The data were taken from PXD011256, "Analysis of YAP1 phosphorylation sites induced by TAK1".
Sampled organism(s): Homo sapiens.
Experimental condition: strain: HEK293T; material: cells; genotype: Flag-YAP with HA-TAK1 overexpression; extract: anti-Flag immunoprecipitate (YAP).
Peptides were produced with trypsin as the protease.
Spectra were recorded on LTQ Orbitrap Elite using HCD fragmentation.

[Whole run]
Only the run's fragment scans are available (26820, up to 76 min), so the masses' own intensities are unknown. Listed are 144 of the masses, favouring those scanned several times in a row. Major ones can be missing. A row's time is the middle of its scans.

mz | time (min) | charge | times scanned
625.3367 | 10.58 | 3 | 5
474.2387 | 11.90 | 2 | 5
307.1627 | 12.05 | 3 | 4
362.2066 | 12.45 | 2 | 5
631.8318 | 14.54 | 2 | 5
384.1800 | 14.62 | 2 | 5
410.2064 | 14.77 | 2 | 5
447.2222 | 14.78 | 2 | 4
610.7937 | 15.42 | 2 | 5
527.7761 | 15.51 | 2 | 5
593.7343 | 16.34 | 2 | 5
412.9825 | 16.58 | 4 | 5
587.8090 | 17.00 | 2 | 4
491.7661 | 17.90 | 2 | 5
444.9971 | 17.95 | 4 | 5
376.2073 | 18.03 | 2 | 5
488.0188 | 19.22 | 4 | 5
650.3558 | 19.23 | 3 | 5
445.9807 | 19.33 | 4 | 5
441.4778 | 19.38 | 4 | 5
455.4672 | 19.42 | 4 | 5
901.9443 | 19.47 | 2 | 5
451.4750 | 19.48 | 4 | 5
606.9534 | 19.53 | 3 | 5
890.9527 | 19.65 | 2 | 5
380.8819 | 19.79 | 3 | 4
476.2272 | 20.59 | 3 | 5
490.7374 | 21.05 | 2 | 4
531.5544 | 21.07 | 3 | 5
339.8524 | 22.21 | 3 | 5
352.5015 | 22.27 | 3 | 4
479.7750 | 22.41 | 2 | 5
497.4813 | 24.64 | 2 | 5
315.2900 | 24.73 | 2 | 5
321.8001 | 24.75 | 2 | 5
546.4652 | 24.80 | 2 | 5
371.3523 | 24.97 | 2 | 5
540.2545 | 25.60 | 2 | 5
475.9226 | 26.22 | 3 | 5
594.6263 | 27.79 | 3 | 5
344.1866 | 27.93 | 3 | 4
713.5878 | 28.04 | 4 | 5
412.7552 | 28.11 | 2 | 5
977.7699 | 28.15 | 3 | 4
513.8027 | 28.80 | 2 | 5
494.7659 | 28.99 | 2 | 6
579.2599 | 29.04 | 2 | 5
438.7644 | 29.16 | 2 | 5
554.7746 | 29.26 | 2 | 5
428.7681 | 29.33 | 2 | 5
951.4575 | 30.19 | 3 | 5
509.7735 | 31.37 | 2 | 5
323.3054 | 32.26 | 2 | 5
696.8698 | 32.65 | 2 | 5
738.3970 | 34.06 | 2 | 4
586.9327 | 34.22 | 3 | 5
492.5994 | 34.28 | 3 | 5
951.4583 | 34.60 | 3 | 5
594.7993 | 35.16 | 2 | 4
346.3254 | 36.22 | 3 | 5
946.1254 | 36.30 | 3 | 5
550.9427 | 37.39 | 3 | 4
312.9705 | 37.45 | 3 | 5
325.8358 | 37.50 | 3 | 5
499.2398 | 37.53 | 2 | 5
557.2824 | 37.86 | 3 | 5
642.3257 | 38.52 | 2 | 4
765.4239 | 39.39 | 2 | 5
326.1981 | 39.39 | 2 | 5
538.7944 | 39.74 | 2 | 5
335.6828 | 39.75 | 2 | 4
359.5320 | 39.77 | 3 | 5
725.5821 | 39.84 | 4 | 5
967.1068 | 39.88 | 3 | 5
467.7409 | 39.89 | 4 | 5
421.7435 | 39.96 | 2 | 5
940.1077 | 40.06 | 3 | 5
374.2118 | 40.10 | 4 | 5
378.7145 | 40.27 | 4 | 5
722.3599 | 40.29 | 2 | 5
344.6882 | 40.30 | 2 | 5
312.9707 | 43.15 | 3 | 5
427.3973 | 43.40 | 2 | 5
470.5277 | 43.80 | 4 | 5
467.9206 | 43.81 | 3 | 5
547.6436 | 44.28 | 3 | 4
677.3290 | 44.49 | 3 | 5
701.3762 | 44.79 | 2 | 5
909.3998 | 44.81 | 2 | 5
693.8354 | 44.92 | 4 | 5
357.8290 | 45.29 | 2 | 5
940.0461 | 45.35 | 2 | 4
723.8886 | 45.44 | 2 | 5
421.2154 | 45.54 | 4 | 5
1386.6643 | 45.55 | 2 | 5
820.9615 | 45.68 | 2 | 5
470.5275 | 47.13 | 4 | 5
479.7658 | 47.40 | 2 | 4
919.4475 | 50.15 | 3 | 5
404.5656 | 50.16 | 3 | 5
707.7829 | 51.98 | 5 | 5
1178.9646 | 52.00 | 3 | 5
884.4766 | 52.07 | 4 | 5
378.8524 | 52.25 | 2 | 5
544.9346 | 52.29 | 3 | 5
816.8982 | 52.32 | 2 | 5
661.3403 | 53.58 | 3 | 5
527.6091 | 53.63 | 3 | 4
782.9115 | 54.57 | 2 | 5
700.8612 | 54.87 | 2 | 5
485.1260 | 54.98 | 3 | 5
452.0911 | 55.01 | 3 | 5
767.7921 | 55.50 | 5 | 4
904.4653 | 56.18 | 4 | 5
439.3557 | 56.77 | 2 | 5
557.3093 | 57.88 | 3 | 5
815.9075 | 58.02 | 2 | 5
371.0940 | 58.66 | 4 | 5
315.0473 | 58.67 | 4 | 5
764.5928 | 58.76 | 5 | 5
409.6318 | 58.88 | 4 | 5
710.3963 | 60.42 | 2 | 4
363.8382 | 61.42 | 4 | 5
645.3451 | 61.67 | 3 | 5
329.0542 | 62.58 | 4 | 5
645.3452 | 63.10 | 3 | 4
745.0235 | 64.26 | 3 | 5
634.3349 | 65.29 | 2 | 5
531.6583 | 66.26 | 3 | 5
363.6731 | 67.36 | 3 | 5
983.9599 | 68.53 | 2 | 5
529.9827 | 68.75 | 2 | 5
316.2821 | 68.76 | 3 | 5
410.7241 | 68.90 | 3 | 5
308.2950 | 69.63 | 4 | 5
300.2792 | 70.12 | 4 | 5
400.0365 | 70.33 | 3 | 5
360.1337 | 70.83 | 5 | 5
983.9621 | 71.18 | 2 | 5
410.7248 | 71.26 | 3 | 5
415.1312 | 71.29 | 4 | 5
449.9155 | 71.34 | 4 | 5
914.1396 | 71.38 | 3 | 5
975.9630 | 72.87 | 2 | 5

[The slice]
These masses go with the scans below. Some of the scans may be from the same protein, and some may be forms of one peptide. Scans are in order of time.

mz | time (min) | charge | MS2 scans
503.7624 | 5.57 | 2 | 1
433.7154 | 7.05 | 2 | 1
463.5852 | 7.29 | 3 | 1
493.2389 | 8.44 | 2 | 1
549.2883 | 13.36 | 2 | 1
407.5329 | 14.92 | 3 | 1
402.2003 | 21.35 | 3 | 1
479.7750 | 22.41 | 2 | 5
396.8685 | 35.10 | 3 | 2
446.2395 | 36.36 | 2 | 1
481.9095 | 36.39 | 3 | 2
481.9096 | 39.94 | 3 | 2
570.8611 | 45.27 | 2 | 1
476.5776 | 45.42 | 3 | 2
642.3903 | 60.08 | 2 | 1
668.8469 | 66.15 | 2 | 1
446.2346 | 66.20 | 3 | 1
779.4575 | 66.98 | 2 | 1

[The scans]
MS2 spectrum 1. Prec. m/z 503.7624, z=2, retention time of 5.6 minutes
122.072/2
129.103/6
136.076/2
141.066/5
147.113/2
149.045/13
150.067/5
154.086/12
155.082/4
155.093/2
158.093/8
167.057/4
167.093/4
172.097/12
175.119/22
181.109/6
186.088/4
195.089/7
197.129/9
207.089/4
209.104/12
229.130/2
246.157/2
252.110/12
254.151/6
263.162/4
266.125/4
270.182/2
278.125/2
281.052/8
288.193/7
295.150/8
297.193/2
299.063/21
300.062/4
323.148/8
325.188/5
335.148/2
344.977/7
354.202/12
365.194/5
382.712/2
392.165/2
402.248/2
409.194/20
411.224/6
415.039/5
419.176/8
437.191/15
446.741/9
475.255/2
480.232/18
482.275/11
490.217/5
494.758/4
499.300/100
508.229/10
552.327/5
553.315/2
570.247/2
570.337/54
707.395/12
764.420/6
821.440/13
Fragment ions:
- 175.119: y1 +R
- 246.157: y2 +A
- 402.248: y4 +GV
- 499.300: y5 +P
- 570.337: y6 +A
- 707.395: y7 +H
- 354.202: y7^2
- 764.420: y8 +G
- 382.712: y8^2
- 821.440: y9 +G
- 411.224: y9^2
- 446.741: y10^2 +A
- 475.255: y11^2 +G
- 186.088: b3 +GGA
- 437.191: b6 +GGH
- 508.229: b7 +A
- 229.130: y2-NH3
- 482.275: y5-NH3
- 553.315: y6-NH3
- 419.176: b6-H2O
- 490.217: b7-H2O
- 158.093: a3
- 409.194: a6
- 480.232: a7
- 494.758: precursor-H2O^2
- 155.082: int(PG)
- 167.093: int(GH-CO)
- 181.109: int(HA-CO)
- 195.089: int(GH)
- 209.104: int(HA)
- 252.110: int(GGH)
- 254.151: int(PGV)
- 266.125: int(GHA)
- 323.148: int(AGGH)
- 325.188: int(APGV)
Peptide call: GGAGGHAPGVAR
Confidence: 0.99
Also possible: none in contention
Protein: Heterogeneous nuclear ribonucleoprotein M (HNRNPM, P52272)

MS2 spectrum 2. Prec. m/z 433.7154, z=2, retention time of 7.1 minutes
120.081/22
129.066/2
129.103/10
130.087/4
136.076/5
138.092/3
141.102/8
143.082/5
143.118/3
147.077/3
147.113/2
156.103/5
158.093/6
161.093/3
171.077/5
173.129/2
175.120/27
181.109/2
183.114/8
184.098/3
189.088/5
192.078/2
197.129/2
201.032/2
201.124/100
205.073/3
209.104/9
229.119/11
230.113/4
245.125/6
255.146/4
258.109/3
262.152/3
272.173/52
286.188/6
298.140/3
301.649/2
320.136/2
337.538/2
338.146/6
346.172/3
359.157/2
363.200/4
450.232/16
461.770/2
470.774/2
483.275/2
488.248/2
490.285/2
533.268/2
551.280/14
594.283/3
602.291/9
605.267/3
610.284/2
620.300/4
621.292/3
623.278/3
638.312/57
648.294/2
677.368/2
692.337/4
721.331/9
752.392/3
Fragment ions:
- 175.120: y1 +R
- 262.152: y2 +S
- 363.200: y3 +T
- 450.232: y4 +S
- 551.280: y5 +T
- 638.312: y6 +S
- 229.119: b2 +DL
- 158.093: y1-NH3
- 245.125: y2-NH3
- 346.172: y3-NH3
- 533.268: y5-H2O
- 620.300: y6-H2O
- 621.292: y6-NH3
- 298.140: b3-H2O
- 201.124: a2
- 161.093: int(ST-CO)
- 171.077: int(ST-H2O)
- 189.088: int(ST)
Peptide call: DLSTSTSR
Confidence: 0.99
Also possible: none in contention
Protein: Zinc finger CCCH domain-containing protein 7A (ZC3H7A, Q8IWR0)

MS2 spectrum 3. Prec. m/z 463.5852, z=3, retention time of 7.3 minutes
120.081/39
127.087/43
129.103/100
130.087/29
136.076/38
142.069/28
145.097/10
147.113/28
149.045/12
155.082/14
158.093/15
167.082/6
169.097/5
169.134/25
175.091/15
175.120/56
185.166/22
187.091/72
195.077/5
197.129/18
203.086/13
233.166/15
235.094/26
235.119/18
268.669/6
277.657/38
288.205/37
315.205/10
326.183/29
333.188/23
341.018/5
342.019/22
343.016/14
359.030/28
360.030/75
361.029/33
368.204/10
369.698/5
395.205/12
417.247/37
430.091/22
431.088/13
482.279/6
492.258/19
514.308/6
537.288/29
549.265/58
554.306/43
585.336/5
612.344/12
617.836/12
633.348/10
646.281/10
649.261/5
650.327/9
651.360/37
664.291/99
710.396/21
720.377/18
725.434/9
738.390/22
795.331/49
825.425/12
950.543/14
Fragment ions:
- 175.120: y1 +R
- 288.205: y2 +L
- 417.247: y3 +E
- 554.306: y4 +H
- 277.657: y4^2
- 825.425: y7 +SSP
- 617.836: y11^2
- 155.082: b2 +GP
- 368.204: b4 +GR
- 651.360: b7 +PVS
- 326.183: b7^2
- 738.390: b8 +S
- 369.698: b8^2
- 158.093: y1-NH3
- 633.348: b7-H2O
- 720.377: b8-H2O
- 127.087: a2
- 710.396: a8
Peptide call: GPGRPVSSPHELR
Confidence: 0.99
Also possible: none in contention
Protein: Protein SPT2 homolog (SPTY2D1, Q68D10)

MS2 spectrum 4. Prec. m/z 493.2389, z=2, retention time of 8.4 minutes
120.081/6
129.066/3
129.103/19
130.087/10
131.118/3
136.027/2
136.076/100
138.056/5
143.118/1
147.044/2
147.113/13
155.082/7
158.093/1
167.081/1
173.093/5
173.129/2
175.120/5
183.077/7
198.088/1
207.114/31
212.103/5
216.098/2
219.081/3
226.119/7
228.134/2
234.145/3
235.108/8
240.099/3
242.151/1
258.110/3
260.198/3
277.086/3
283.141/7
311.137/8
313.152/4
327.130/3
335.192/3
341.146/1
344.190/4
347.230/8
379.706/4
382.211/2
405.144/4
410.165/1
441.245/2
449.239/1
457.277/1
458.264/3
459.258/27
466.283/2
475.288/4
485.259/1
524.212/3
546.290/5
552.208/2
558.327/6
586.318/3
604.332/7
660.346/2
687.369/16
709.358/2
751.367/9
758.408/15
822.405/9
Fragment ions:
- 147.113: y1 +K
- 260.198: y2 +I
- 347.230: y3 +S
- 475.288: y4 +Q
- 604.332: y5 +E
- 751.367: y6 +M[+15.9949]
- 822.405: y7 +A
- 235.108: b2 +YA
- 129.103: y1-H2O
- 130.087: y1-NH3
- 457.277: y4-H2O
- 458.264: y4-NH3
- 586.318: y5-H2O
- 687.369: y6-CH4SO
- 758.408: y7-CH4SO
- 207.114: a2
- 198.088: int(QS-H2O)
- 216.098: int(QS)
- 219.081: int(AM[+15.9949])
- 240.099: int(EQ-H2O)
- 258.110: int(EQ)
- 277.086: int(M[+15.9949]E)
- 405.144: int(M[+15.9949]EQ)
- 136.076: immonium Y
Peptide call: YAM[+15.9949]EQSIK
Confidence: 0.99
Also possible: none in contention
Protein: Poly(U)-binding-splicing factor PUF60 (PUF60, Q9UHX1)

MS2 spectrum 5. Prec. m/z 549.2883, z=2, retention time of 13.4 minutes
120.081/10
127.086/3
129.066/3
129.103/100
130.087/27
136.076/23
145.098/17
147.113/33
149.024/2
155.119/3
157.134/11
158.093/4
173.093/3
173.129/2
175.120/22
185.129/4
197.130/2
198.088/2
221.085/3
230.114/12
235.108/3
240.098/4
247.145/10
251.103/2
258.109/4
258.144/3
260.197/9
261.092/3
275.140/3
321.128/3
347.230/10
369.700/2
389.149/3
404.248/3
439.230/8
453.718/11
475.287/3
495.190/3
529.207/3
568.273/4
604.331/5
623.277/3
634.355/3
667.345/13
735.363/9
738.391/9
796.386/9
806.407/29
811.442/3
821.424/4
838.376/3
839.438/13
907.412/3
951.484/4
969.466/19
Compared with scan 4, this peptide measures about 112.10 Da heavier. The peaks in common include that scan's y1, y2, y3, y4 and y5.
Fragment ions:
- 147.113: y1 +K
- 260.197: y2 +I
- 347.230: y3 +S
- 475.287: y4 +Q
- 604.331: y5 +E
- 735.363: y6 +M
- 806.407: y7 +A
- 969.466: y8 +Y
- 623.277: b5
- 838.376: b7 +QS
- 129.103: y1-H2O
- 130.087: y1-NH3
- 275.140: b2-NH3
- 389.149: int(MEQ)
- 495.190: int(YAME)
- 136.076: immonium Y
Peptide call: KYAMEQSIK
Confidence: 0.99
Also possible: none in contention
Protein: Poly(U)-binding-splicing factor PUF60 (PUF60, Q9UHX1)
Probably mixed in: TAQEVETYR (2+, m/z 548.77): b2 173.093, y1 175.120, y3 439.230, y4 568.273, y5 667.345, y6 796.386

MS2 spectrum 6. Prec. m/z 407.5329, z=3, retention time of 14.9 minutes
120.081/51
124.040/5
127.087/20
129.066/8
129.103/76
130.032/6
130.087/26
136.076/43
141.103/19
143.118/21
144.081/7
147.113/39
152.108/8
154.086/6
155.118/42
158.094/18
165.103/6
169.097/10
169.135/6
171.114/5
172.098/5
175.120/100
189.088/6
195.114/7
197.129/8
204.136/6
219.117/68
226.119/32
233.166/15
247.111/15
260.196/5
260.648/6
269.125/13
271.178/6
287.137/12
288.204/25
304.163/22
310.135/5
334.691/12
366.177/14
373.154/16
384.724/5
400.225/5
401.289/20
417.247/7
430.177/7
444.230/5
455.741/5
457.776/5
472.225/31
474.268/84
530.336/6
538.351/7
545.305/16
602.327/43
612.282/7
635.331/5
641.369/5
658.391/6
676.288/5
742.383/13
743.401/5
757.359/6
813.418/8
Fragment ions:
- 175.120: y1 +R
- 304.163: y2 +E
- 417.247: y3 +L
- 474.268: y4 +G
- 545.305: y5 +A
- 602.327: y6 +G
- 247.111: b2 +M[+15.9949]V
- 472.225: b5 +PAG
- 676.288: b7 +M[+15.9949]G
- 158.094: y1-NH3
- 287.137: y2-NH3
- 366.177: y7-H2O^2
- 742.383: y8-CH4SO
- 612.282: b7-CH4SO
- 219.117: a2
- 444.230: a5
- 226.119: int(PAG)
- 373.154: int(PAGM[+15.9949])
- 430.177: int(PAGM[+15.9949]G)
Peptide call: M[+15.9949]VPAGM[+15.9949]GAGLER
Confidence: 0.99
Also possible: none in contention
Protein: Heterogeneous nuclear ribonucleoprotein M (HNRNPM, P52272)

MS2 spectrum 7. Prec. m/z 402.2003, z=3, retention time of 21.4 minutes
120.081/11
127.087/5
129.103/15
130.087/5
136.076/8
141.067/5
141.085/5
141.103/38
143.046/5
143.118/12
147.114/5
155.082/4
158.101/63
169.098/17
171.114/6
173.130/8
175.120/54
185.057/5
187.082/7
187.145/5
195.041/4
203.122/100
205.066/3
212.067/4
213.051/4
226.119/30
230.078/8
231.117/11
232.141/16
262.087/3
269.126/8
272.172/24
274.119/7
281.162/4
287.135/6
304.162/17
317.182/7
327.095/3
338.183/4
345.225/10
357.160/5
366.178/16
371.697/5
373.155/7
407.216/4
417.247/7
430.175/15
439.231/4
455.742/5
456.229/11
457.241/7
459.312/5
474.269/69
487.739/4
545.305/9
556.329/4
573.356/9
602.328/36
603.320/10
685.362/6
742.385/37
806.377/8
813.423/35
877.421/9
Against scan 6, the neutral mass is about 16.00 Da lighter. Recurring here: scan 6's y1, y2, y3, y4, y5 and y6. Shifted by that mass: scan 6's b2 to 231.117, b5 to 456.229.
Fragment ions:
- 175.120: y1 +R
- 304.162: y2 +E
- 417.247: y3 +L
- 474.269: y4 +G
- 545.305: y5 +A
- 602.328: y6 +G
- 806.377: y8 +GM[+15.9949]
- 877.421: y9 +A
- 487.739: y10^2 +P
- 231.117: b2 +MV
- 456.229: b5 +PAG
- 287.135: y2-NH3
- 457.241: y4-NH3
- 685.362: y7-CH4SO
- 366.178: y7-H2O^2
- 742.385: y8-CH4SO
- 813.423: y9-CH4SO
- 455.742: y10-CH4SO^2
- 203.122: a2
- 141.103: int(PA-CO)
- 143.118: int(GL-CO)
- 169.098: int(PA)
- 171.114: int(GL)
- 205.066: int(GM[+15.9949])
- 226.119: int(PAG)
- 262.087: int(GM[+15.9949]G)
- 373.155: int(PAGM[+15.9949])
- 430.175: int(PAGM[+15.9949]G)
Peptide call: MVPAGM[+15.9949]GAGLER
Confidence: 0.99
Also possible: none in contention
Protein: Heterogeneous nuclear ribonucleoprotein M (HNRNPM, P52272)

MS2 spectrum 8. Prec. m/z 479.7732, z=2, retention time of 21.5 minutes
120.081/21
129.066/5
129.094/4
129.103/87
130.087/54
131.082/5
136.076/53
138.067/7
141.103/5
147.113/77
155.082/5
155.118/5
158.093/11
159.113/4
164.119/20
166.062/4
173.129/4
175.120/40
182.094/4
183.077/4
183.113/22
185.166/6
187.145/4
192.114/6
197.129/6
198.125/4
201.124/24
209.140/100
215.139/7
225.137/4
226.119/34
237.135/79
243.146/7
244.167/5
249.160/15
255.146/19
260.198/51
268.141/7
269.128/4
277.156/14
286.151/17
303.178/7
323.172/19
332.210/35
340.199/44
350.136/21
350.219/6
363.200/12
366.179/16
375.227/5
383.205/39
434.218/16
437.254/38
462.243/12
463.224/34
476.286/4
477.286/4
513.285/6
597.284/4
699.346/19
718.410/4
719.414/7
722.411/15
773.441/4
Fragment ions:
- 147.113: y1 +K
- 260.198: y2 +I
- 375.227: y3 +D
- 722.411: y6 +LYA
- 237.135: b2 +HV
- 350.219: b3 +L
- 513.285: b4 +Y
- 699.346: b6 +AD
- 129.103: y1-H2O
- 130.087: y1-NH3
- 332.210: b3-H2O
- 209.140: a2
- 249.160: int(LY-CO)
- 277.156: int(LY)
- 350.136: int(YAD)
- 463.224: int(LYAD)
- 136.076: immonium Y
Peptide call: HVLYADIK
Confidence: 0.99
Also possible: none in contention
Protein: Heterogeneous nuclear ribonucleoprotein M (HNRNPM, P52272)

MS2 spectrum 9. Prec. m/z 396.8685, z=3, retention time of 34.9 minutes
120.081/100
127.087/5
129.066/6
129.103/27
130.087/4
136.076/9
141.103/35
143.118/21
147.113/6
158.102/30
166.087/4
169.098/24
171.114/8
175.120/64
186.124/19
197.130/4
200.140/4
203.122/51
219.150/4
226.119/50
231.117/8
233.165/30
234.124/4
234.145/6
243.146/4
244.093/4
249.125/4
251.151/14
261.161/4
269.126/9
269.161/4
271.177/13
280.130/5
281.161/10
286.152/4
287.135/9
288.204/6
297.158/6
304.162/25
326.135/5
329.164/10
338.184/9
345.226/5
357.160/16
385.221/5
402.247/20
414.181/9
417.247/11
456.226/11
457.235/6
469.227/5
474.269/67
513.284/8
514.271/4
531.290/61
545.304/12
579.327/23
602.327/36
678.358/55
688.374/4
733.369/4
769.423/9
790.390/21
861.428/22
Relative to scan 7, the neutral mass is about 16.00 Da lighter. Shared peaks include scan 7's b2, b5, y1, y2, y3, y4, y5 and y6. Moved by the same mass: that scan's y8 to 790.390, y9 to 861.428.
Fragment ions:
- 175.120: y1 +R
- 304.162: y2 +E
- 417.247: y3 +L
- 474.269: y4 +G
- 545.304: y5 +A
- 602.327: y6 +G
- 733.369: y7 +M
- 790.390: y8 +G
- 861.428: y9 +A
- 231.117: b2 +MV
- 456.226: b5 +PAG
- 286.152: y2-H2O
- 287.135: y2-NH3
- 203.122: a2
- 226.119: int(PAG)
- 357.160: int(PAGM)
- 414.181: int(PAGMG)
Peptide call: MVPAGMGAGLER
Confidence: 0.99
Also possible: none in contention
Protein: Heterogeneous nuclear ribonucleoprotein M (HNRNPM, P52272)

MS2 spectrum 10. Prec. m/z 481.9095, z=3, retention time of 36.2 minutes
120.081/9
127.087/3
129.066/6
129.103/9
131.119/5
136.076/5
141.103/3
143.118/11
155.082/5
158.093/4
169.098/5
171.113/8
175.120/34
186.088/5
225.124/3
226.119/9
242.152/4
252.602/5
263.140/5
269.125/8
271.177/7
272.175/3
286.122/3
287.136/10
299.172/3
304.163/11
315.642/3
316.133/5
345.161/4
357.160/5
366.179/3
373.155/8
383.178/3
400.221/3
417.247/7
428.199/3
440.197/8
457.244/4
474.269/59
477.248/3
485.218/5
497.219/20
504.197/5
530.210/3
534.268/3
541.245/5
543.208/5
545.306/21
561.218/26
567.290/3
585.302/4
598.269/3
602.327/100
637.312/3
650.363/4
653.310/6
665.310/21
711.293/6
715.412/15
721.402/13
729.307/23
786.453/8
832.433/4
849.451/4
Fragment ions:
- 175.120: y1 +R
- 304.163: y2 +E
- 417.247: y3 +I
- 474.269: y4 +G
- 545.306: y5 +A
- 602.327: y6 +G
- 715.412: y7 +L
- 786.453: y8 +A
- 286.122: b3 +MGP
- 357.160: b4 +A
- 504.197: b5 +M[+15.9949]
- 561.218: b6 +G
- 729.307: b8 +PA
- 158.093: y1-NH3
- 287.136: y2-NH3
- 400.221: y3-NH3
- 457.244: y4-NH3
- 585.302: y6-NH3
- 440.197: b5-CH4SO
- 497.219: b6-CH4SO
- 543.208: b6-H2O
- 665.310: b8-CH4SO
- 711.293: b8-H2O
- 127.087: int(GP-CO)
- 129.066: int(GA)
- 141.103: int(PA-CO)
- 143.118: int(LG-CO)
- 155.082: int(GP)
- 169.098: int(PA)
- 171.113: int(LG)
- 186.088: int(GAG)
- 226.119: int(GPA)
- 242.152: int(ALG)
- 299.172: int(LGAG)
- 316.133: int(PAM[+15.9949])
- 373.155: int(GPAM[+15.9949])
- 541.245: int(PAM[+15.9949]GPA)
Peptide call: MGPAM[+15.9949]GPALGAGIER
Confidence: 0.75
Also possible: M[+15.9949]GPAMGPALGAGIER [0.20]
The fragments leave the site open.
Protein: Heterogeneous nuclear ribonucleoprotein M (HNRNPM, P52272)

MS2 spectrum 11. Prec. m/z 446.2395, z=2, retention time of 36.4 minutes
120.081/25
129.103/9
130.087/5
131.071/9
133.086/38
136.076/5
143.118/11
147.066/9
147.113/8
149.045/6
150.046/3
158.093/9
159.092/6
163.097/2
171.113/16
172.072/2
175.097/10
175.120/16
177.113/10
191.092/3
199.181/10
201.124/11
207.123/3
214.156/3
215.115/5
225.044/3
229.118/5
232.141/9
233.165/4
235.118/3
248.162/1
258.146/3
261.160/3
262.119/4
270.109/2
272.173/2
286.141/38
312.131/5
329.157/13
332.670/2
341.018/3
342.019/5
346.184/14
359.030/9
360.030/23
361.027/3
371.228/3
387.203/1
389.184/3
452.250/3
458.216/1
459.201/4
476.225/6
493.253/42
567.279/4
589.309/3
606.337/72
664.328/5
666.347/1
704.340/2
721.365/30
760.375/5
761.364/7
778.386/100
Fragment ions:
- 175.120: y1 +R
- 232.141: y2 +G
- 346.184: y3 +N
- 493.253: y4 +F
- 606.337: y5 +L
- 721.365: y6 +D
- 778.386: y7 +G
- 171.113: b2 +IG
- 286.141: b3 +D
- 158.093: y1-NH3
- 215.115: y2-NH3
- 329.157: y3-NH3
- 476.225: y4-NH3
- 589.309: y5-NH3
- 704.340: y6-NH3
- 760.375: y7-H2O
- 761.364: y7-NH3
- 143.118: a2
- 258.146: a3
- 172.072: int(NG)
- 201.124: int(DL-CO)
- 229.118: int(DL)
- 233.165: int(LF-CO)
- 261.160: int(LF)
- 262.119: int(FN)
- 120.081: immonium F
Peptide call: IGDLFNGR
Confidence: 0.99
Also possible: none in contention
Protein: SRSF protein kinase 1 (SRPK1, Q96SB4) (or a close relative)

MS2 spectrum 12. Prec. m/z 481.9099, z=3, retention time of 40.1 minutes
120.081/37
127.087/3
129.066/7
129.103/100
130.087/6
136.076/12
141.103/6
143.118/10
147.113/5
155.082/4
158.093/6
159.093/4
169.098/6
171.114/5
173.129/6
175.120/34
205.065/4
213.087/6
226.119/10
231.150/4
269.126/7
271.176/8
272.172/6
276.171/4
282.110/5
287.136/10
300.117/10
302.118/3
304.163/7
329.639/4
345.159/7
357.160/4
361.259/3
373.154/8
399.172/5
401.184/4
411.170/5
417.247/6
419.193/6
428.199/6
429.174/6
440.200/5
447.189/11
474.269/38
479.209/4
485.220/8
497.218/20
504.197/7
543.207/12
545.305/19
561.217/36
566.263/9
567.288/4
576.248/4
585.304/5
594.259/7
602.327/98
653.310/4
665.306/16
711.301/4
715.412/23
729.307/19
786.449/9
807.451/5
Fragment ions:
- 175.120: y1 +R
- 304.163: y2 +E
- 417.247: y3 +I
- 474.269: y4 +G
- 545.305: y5 +A
- 602.327: y6 +G
- 715.412: y7 +L
- 786.449: y8 +A
- 205.065: b2 +M[+15.9949]G
- 302.118: b3 +P
- 373.154: b4 +A
- 504.197: b5 +M
- 561.217: b6 +G
- 729.307: b8 +PA
- 158.093: y1-NH3
- 287.136: y2-NH3
- 585.304: y6-NH3
- 440.200: b5-CH4SO
- 497.218: b6-CH4SO
- 543.207: b6-H2O
- 665.306: b8-CH4SO
- 711.301: b8-H2O
- 345.159: a4
- 127.087: int(GP-CO)
- 129.066: int(GA)
- 141.103: int(PA-CO)
- 143.118: int(LG-CO)
- 155.082: int(GP)
- 169.098: int(PA)
- 171.114: int(LG)
- 226.119: int(GPA)
- 357.160: int(GPAM)
Peptide call: M[+15.9949]GPAMGPALGAGIER
Confidence: 0.98
Also possible: none in contention
Protein: Heterogeneous nuclear ribonucleoprotein M (HNRNPM, P52272)

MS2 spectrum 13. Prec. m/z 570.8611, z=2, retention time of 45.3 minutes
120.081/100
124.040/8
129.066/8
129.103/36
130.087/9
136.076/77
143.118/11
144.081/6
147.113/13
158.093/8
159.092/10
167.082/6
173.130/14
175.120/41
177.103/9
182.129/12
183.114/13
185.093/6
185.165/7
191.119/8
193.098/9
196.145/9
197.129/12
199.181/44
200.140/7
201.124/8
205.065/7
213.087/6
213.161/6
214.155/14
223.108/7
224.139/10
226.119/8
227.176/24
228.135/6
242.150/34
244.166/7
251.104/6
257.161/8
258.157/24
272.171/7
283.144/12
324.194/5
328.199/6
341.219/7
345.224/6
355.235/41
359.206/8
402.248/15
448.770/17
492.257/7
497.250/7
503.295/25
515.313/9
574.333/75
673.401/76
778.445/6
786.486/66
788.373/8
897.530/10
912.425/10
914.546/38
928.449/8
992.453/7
Fragment ions:
- 175.120: y1 +R
- 345.224: y3 +AV
- 402.248: y4 +G
- 503.295: y5 +T
- 574.333: y6 +A
- 673.401: y7 +V
- 786.486: y8 +L
- 914.546: y9 +Q
- 227.176: b2 +IL
- 355.235: b3 +Q
- 158.093: y1-NH3
- 257.161: y2-NH3
- 328.199: y3-NH3
- 448.770: y9-H2O^2
- 199.181: a2
- 129.066: int(GA)
- 185.165: int(LV-CO)
- 213.161: int(LV)
- 214.155: int(LQ-CO)
- 228.135: int(GAV)
- 242.150: int(LQ)
- 341.219: int(QLV)
Peptide call: ILQLVATGAVR
Confidence: 0.99
Also possible: none in contention
Protein: Glutamine--tRNA ligase (QARS1, P47897)

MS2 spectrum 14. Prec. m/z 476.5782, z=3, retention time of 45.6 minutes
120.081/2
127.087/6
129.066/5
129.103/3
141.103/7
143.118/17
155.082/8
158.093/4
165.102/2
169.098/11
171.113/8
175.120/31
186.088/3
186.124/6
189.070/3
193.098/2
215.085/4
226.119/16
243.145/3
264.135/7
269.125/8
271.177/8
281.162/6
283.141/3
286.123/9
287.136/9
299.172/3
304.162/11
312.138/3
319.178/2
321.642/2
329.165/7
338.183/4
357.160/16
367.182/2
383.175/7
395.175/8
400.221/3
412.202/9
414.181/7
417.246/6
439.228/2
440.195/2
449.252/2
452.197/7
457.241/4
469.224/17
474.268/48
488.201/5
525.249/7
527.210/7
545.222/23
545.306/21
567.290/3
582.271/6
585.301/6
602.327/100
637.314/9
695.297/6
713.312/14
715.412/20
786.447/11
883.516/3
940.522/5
Relative to scan 12, the neutral mass is about 16.00 Da lighter. The peaks in common include that scan's y1, y2, y3, y4, y5, y6, y7 and y8. Moved by the same mass: that scan's b2 to 189.070, b3 to 286.123, b4 to 357.160, b5 to 488.201, b6 to 545.222.
Fragment ions:
- 175.120: y1 +R
- 304.162: y2 +E
- 417.246: y3 +I
- 474.268: y4 +G
- 545.306: y5 +A
- 602.327: y6 +G
- 715.412: y7 +L
- 786.447: y8 +A
- 940.522: y10 +GP
- 189.070: b2 +MG
- 286.123: b3 +P
- 357.160: b4 +A
- 488.201: b5 +M
- 545.222: b6 +G
- 713.312: b8 +PA
- 158.093: y1-NH3
- 287.136: y2-NH3
- 400.221: y3-NH3
- 457.241: y4-NH3
- 585.301: y6-NH3
- 527.210: b6-H2O
- 695.297: b8-H2O
- 329.165: a4
- 127.087: int(GP-CO)
- 129.066: int(GA)
- 141.103: int(PA-CO)
- 143.118: int(LG-CO)
- 155.082: int(GP)
- 169.098: int(PA)
- 171.113: int(LG)
- 186.088: int(GAG)
- 226.119: int(GPA)
- 299.172: int(LGAG)
- 525.249: int(PAMGPA)
Peptide call: MGPAMGPALGAGIER
Confidence: 0.99
Also possible: none in contention
Protein: Heterogeneous nuclear ribonucleoprotein M (HNRNPM, P52272)

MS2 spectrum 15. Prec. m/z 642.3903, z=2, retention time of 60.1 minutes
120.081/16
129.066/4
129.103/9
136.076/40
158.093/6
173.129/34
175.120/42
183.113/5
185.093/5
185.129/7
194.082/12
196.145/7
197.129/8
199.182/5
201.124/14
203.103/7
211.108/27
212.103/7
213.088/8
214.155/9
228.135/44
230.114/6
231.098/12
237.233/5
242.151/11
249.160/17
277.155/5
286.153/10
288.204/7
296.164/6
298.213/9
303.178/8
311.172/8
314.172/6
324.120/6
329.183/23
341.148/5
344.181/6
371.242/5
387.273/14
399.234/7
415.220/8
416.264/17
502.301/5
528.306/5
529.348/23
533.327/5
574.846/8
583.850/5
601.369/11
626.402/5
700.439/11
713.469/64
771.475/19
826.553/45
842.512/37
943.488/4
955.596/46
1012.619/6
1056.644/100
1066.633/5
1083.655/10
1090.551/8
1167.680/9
Fragment ions:
- 175.120: y1 +R
- 288.204: y2 +I
- 387.273: y3 +V
- 502.301: y4 +D
- 601.369: y5 +V
- 700.439: y6 +V
- 771.475: y7 +A
- 842.512: y8 +A
- 955.596: y9 +I
- 1083.655: y10 +Q
- 201.124: b2 +TV
- 329.183: b3 +Q
- 158.093: y1-NH3
- 1066.633: y10-NH3
- 533.327: y10-H2O^2
- 183.113: b2-H2O
- 311.172: b3-H2O
- 173.129: a2
- 242.151: int(AAV)
- 314.172: int(VVD)
Peptide call: TVQIAAVVDVIR
Confidence: 0.99
Also possible: none in contention
Protein: Prolactin-inducible protein (PIP, P12273)
Probably mixed in: VQTEIALLLQR (2+, m/z 642.39): b2 228.135, y2 303.178, y3 416.264, y4 529.348, y6 713.469, y7 826.553, y9 1056.644

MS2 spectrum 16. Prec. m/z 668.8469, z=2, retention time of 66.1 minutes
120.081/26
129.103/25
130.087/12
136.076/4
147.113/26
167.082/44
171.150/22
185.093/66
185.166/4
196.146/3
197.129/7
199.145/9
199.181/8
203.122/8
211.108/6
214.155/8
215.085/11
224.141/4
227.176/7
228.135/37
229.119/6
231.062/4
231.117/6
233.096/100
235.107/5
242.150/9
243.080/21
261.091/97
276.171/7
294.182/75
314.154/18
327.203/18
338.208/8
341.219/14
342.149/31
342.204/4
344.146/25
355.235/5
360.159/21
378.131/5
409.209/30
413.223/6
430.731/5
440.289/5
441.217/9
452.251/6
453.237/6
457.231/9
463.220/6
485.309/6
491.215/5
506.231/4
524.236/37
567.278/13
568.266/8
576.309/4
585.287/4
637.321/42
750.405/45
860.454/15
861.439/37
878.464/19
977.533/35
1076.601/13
Fragment ions:
- 147.113: y1 +K
- 294.182: y2 +F
- 409.209: y3 +D
- 524.236: y4 +D
- 637.321: y5 +L
- 750.405: y6 +L
- 878.464: y7 +Q
- 977.533: y8 +V
- 1076.601: y9 +V
- 261.091: b2 +EM
- 360.159: b3 +V
- 129.103: y1-H2O
- 130.087: y1-NH3
- 276.171: y2-H2O
- 506.231: y4-H2O
- 860.454: y7-H2O
- 861.439: y7-NH3
- 430.731: y7-H2O^2
- 243.080: b2-H2O
- 342.149: b3-H2O
- 441.217: b4-H2O
- 233.096: a2
- 171.150: int(VV-CO)
- 199.145: int(VV)
- 199.181: int(LL-CO)
- 203.122: int(MV-CO)
- 214.155: int(QL-CO)
- 227.176: int(LL)
- 228.135: int(VQ)
- 229.119: int(LD)
- 231.062: int(DD)
- 231.117: int(MV)
- 242.150: int(QL)
- 327.203: int(VVQ)
- 341.219: int(VQL)
- 342.204: int(LLD)
- 344.146: int(LDD)
- 355.235: int(QLL)
- 378.131: int(DDF)
- 440.289: int(VVQL)
- 457.231: int(LLDD)
- 491.215: int(LDDF)
- 120.081: immonium F
Peptide call: EMVVQLLDDFK
Confidence: 0.99
Also possible: none in contention
Protein: SRSF protein kinase 1 (SRPK1, Q96SB4)

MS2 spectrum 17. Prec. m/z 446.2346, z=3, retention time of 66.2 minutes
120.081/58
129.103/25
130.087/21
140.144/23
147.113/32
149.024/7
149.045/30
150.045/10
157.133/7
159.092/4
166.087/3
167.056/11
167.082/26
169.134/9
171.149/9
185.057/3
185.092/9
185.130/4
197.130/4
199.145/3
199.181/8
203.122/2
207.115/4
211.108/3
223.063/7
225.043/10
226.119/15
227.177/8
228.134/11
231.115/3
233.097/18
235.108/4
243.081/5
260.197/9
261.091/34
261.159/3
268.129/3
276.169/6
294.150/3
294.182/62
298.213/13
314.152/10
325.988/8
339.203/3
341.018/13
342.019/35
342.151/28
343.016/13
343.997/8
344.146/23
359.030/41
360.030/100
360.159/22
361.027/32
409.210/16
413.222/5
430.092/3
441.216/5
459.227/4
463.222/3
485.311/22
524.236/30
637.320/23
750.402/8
Same neutral mass as scan 16, at another charge and at about the same time. The peaks in common include that scan's b2, b3, y1, y2, y3, y4, y5 and y6.
Fragment ions:
- 147.113: y1 +K
- 294.182: y2 +F
- 409.210: y3 +D
- 524.236: y4 +D
- 637.320: y5 +L
- 750.402: y6 +L
- 261.091: b2 +EM
- 360.159: b3 +V
- 459.227: b4 +V
- 129.103: y1-H2O
- 130.087: y1-NH3
- 276.169: y2-H2O
- 243.081: b2-H2O
- 342.151: b3-H2O
- 441.216: b4-H2O
- 233.097: a2
- 344.146: int(LDD)
- 120.081: immonium F
Peptide call: EMVVQLLDDFK
Confidence: 0.99
Also possible: none in contention
Protein: SRSF protein kinase 1 (SRPK1, Q96SB4)

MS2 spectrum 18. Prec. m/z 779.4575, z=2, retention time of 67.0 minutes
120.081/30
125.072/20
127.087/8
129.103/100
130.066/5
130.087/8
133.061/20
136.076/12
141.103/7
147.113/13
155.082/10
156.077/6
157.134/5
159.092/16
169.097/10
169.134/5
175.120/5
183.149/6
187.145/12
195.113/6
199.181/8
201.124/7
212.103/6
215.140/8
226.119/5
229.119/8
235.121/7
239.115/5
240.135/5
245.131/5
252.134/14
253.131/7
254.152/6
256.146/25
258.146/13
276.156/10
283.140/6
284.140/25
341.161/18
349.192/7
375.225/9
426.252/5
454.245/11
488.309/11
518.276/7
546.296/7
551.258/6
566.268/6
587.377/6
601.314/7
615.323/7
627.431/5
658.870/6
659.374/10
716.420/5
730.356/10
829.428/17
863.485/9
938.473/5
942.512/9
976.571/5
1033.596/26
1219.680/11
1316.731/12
Fragment ions:
- 147.113: y1 +K
- 276.156: y2 +E
- 375.225: y3 +V
- 488.309: y4 +L
- 587.377: y5 +V
- 716.420: y6 +E
- 863.485: y7 +F
- 976.571: y8 +L
- 1033.596: y9 +G
- 1219.680: y10 +W
- 1316.731: y11 +P
- 658.870: y11^2
- 129.103: y1-H2O
- 130.087: y1-NH3
- 258.146: y2-H2O
- 341.161: int(PWG)
- 454.245: int(PWGL)
- 601.314: int(PWGLF)
- 730.356: int(PWGLFE)
- 120.081: immonium F
- 159.092: immonium W
Peptide call: LKPWGLFEVLVEK
Confidence: 0.99
Also possible: none in contention
Protein: SRSF protein kinase 1 (SRPK1, Q96SB4)

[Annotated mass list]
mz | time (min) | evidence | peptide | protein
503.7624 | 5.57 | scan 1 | GGAGGHAPGVAR | HNRNPM
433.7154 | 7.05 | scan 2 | DLSTSTSR | ZC3H7A
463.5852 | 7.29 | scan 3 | GPGRPVSSPHELR | SPTY2D1
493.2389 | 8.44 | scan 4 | YAM[+15.9949]EQSIK | PUF60
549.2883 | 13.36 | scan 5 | KYAMEQSIK | PUF60
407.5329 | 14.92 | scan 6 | M[+15.9949]VPAGM[+15.9949]GAGLER | HNRNPM
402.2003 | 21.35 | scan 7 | MVPAGM[+15.9949]GAGLER | HNRNPM
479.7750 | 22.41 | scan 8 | HVLYADIK | HNRNPM
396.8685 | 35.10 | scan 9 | MVPAGMGAGLER | HNRNPM
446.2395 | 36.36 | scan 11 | IGDLFNGR | SRPK1 (or a close relative)
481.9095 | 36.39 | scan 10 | MGPAM[+15.9949]GPALGAGIER (site uncertain) | HNRNPM
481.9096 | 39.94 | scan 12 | M[+15.9949]GPAMGPALGAGIER | HNRNPM
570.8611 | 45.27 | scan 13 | ILQLVATGAVR | QARS1
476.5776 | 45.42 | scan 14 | MGPAMGPALGAGIER | HNRNPM
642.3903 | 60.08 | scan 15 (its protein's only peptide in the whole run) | TVQIAAVVDVIR | PIP (rests on one peptide)
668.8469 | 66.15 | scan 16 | EMVVQLLDDFK | SRPK1
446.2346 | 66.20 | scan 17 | EMVVQLLDDFK | SRPK1
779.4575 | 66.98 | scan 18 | LKPWGLFEVLVEK | SRPK1

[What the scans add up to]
- Scans 1, 6, 7, 8, 9, 10, 12 and 14: 4 peptides of Heterogeneous nuclear ribonucleoprotein M (HNRNPM, P52272). These scans cover residues 532-543, 592-606, 639-650 and 678-685 of its 730 residues.
- Scans 4 and 5: 2 peptides of Poly(U)-binding-splicing factor PUF60 (PUF60, Q9UHX1). These scans cover residues 72-80 of its 559 residues.
- Scans 11, 16, 17 and 18: 3 peptides of SRSF protein kinase 1 (SRPK1, Q96SB4). These scans cover residues 72-79, 142-152 and 603-615 of its 655 residues. 1 of the peptides could also come from a close relative.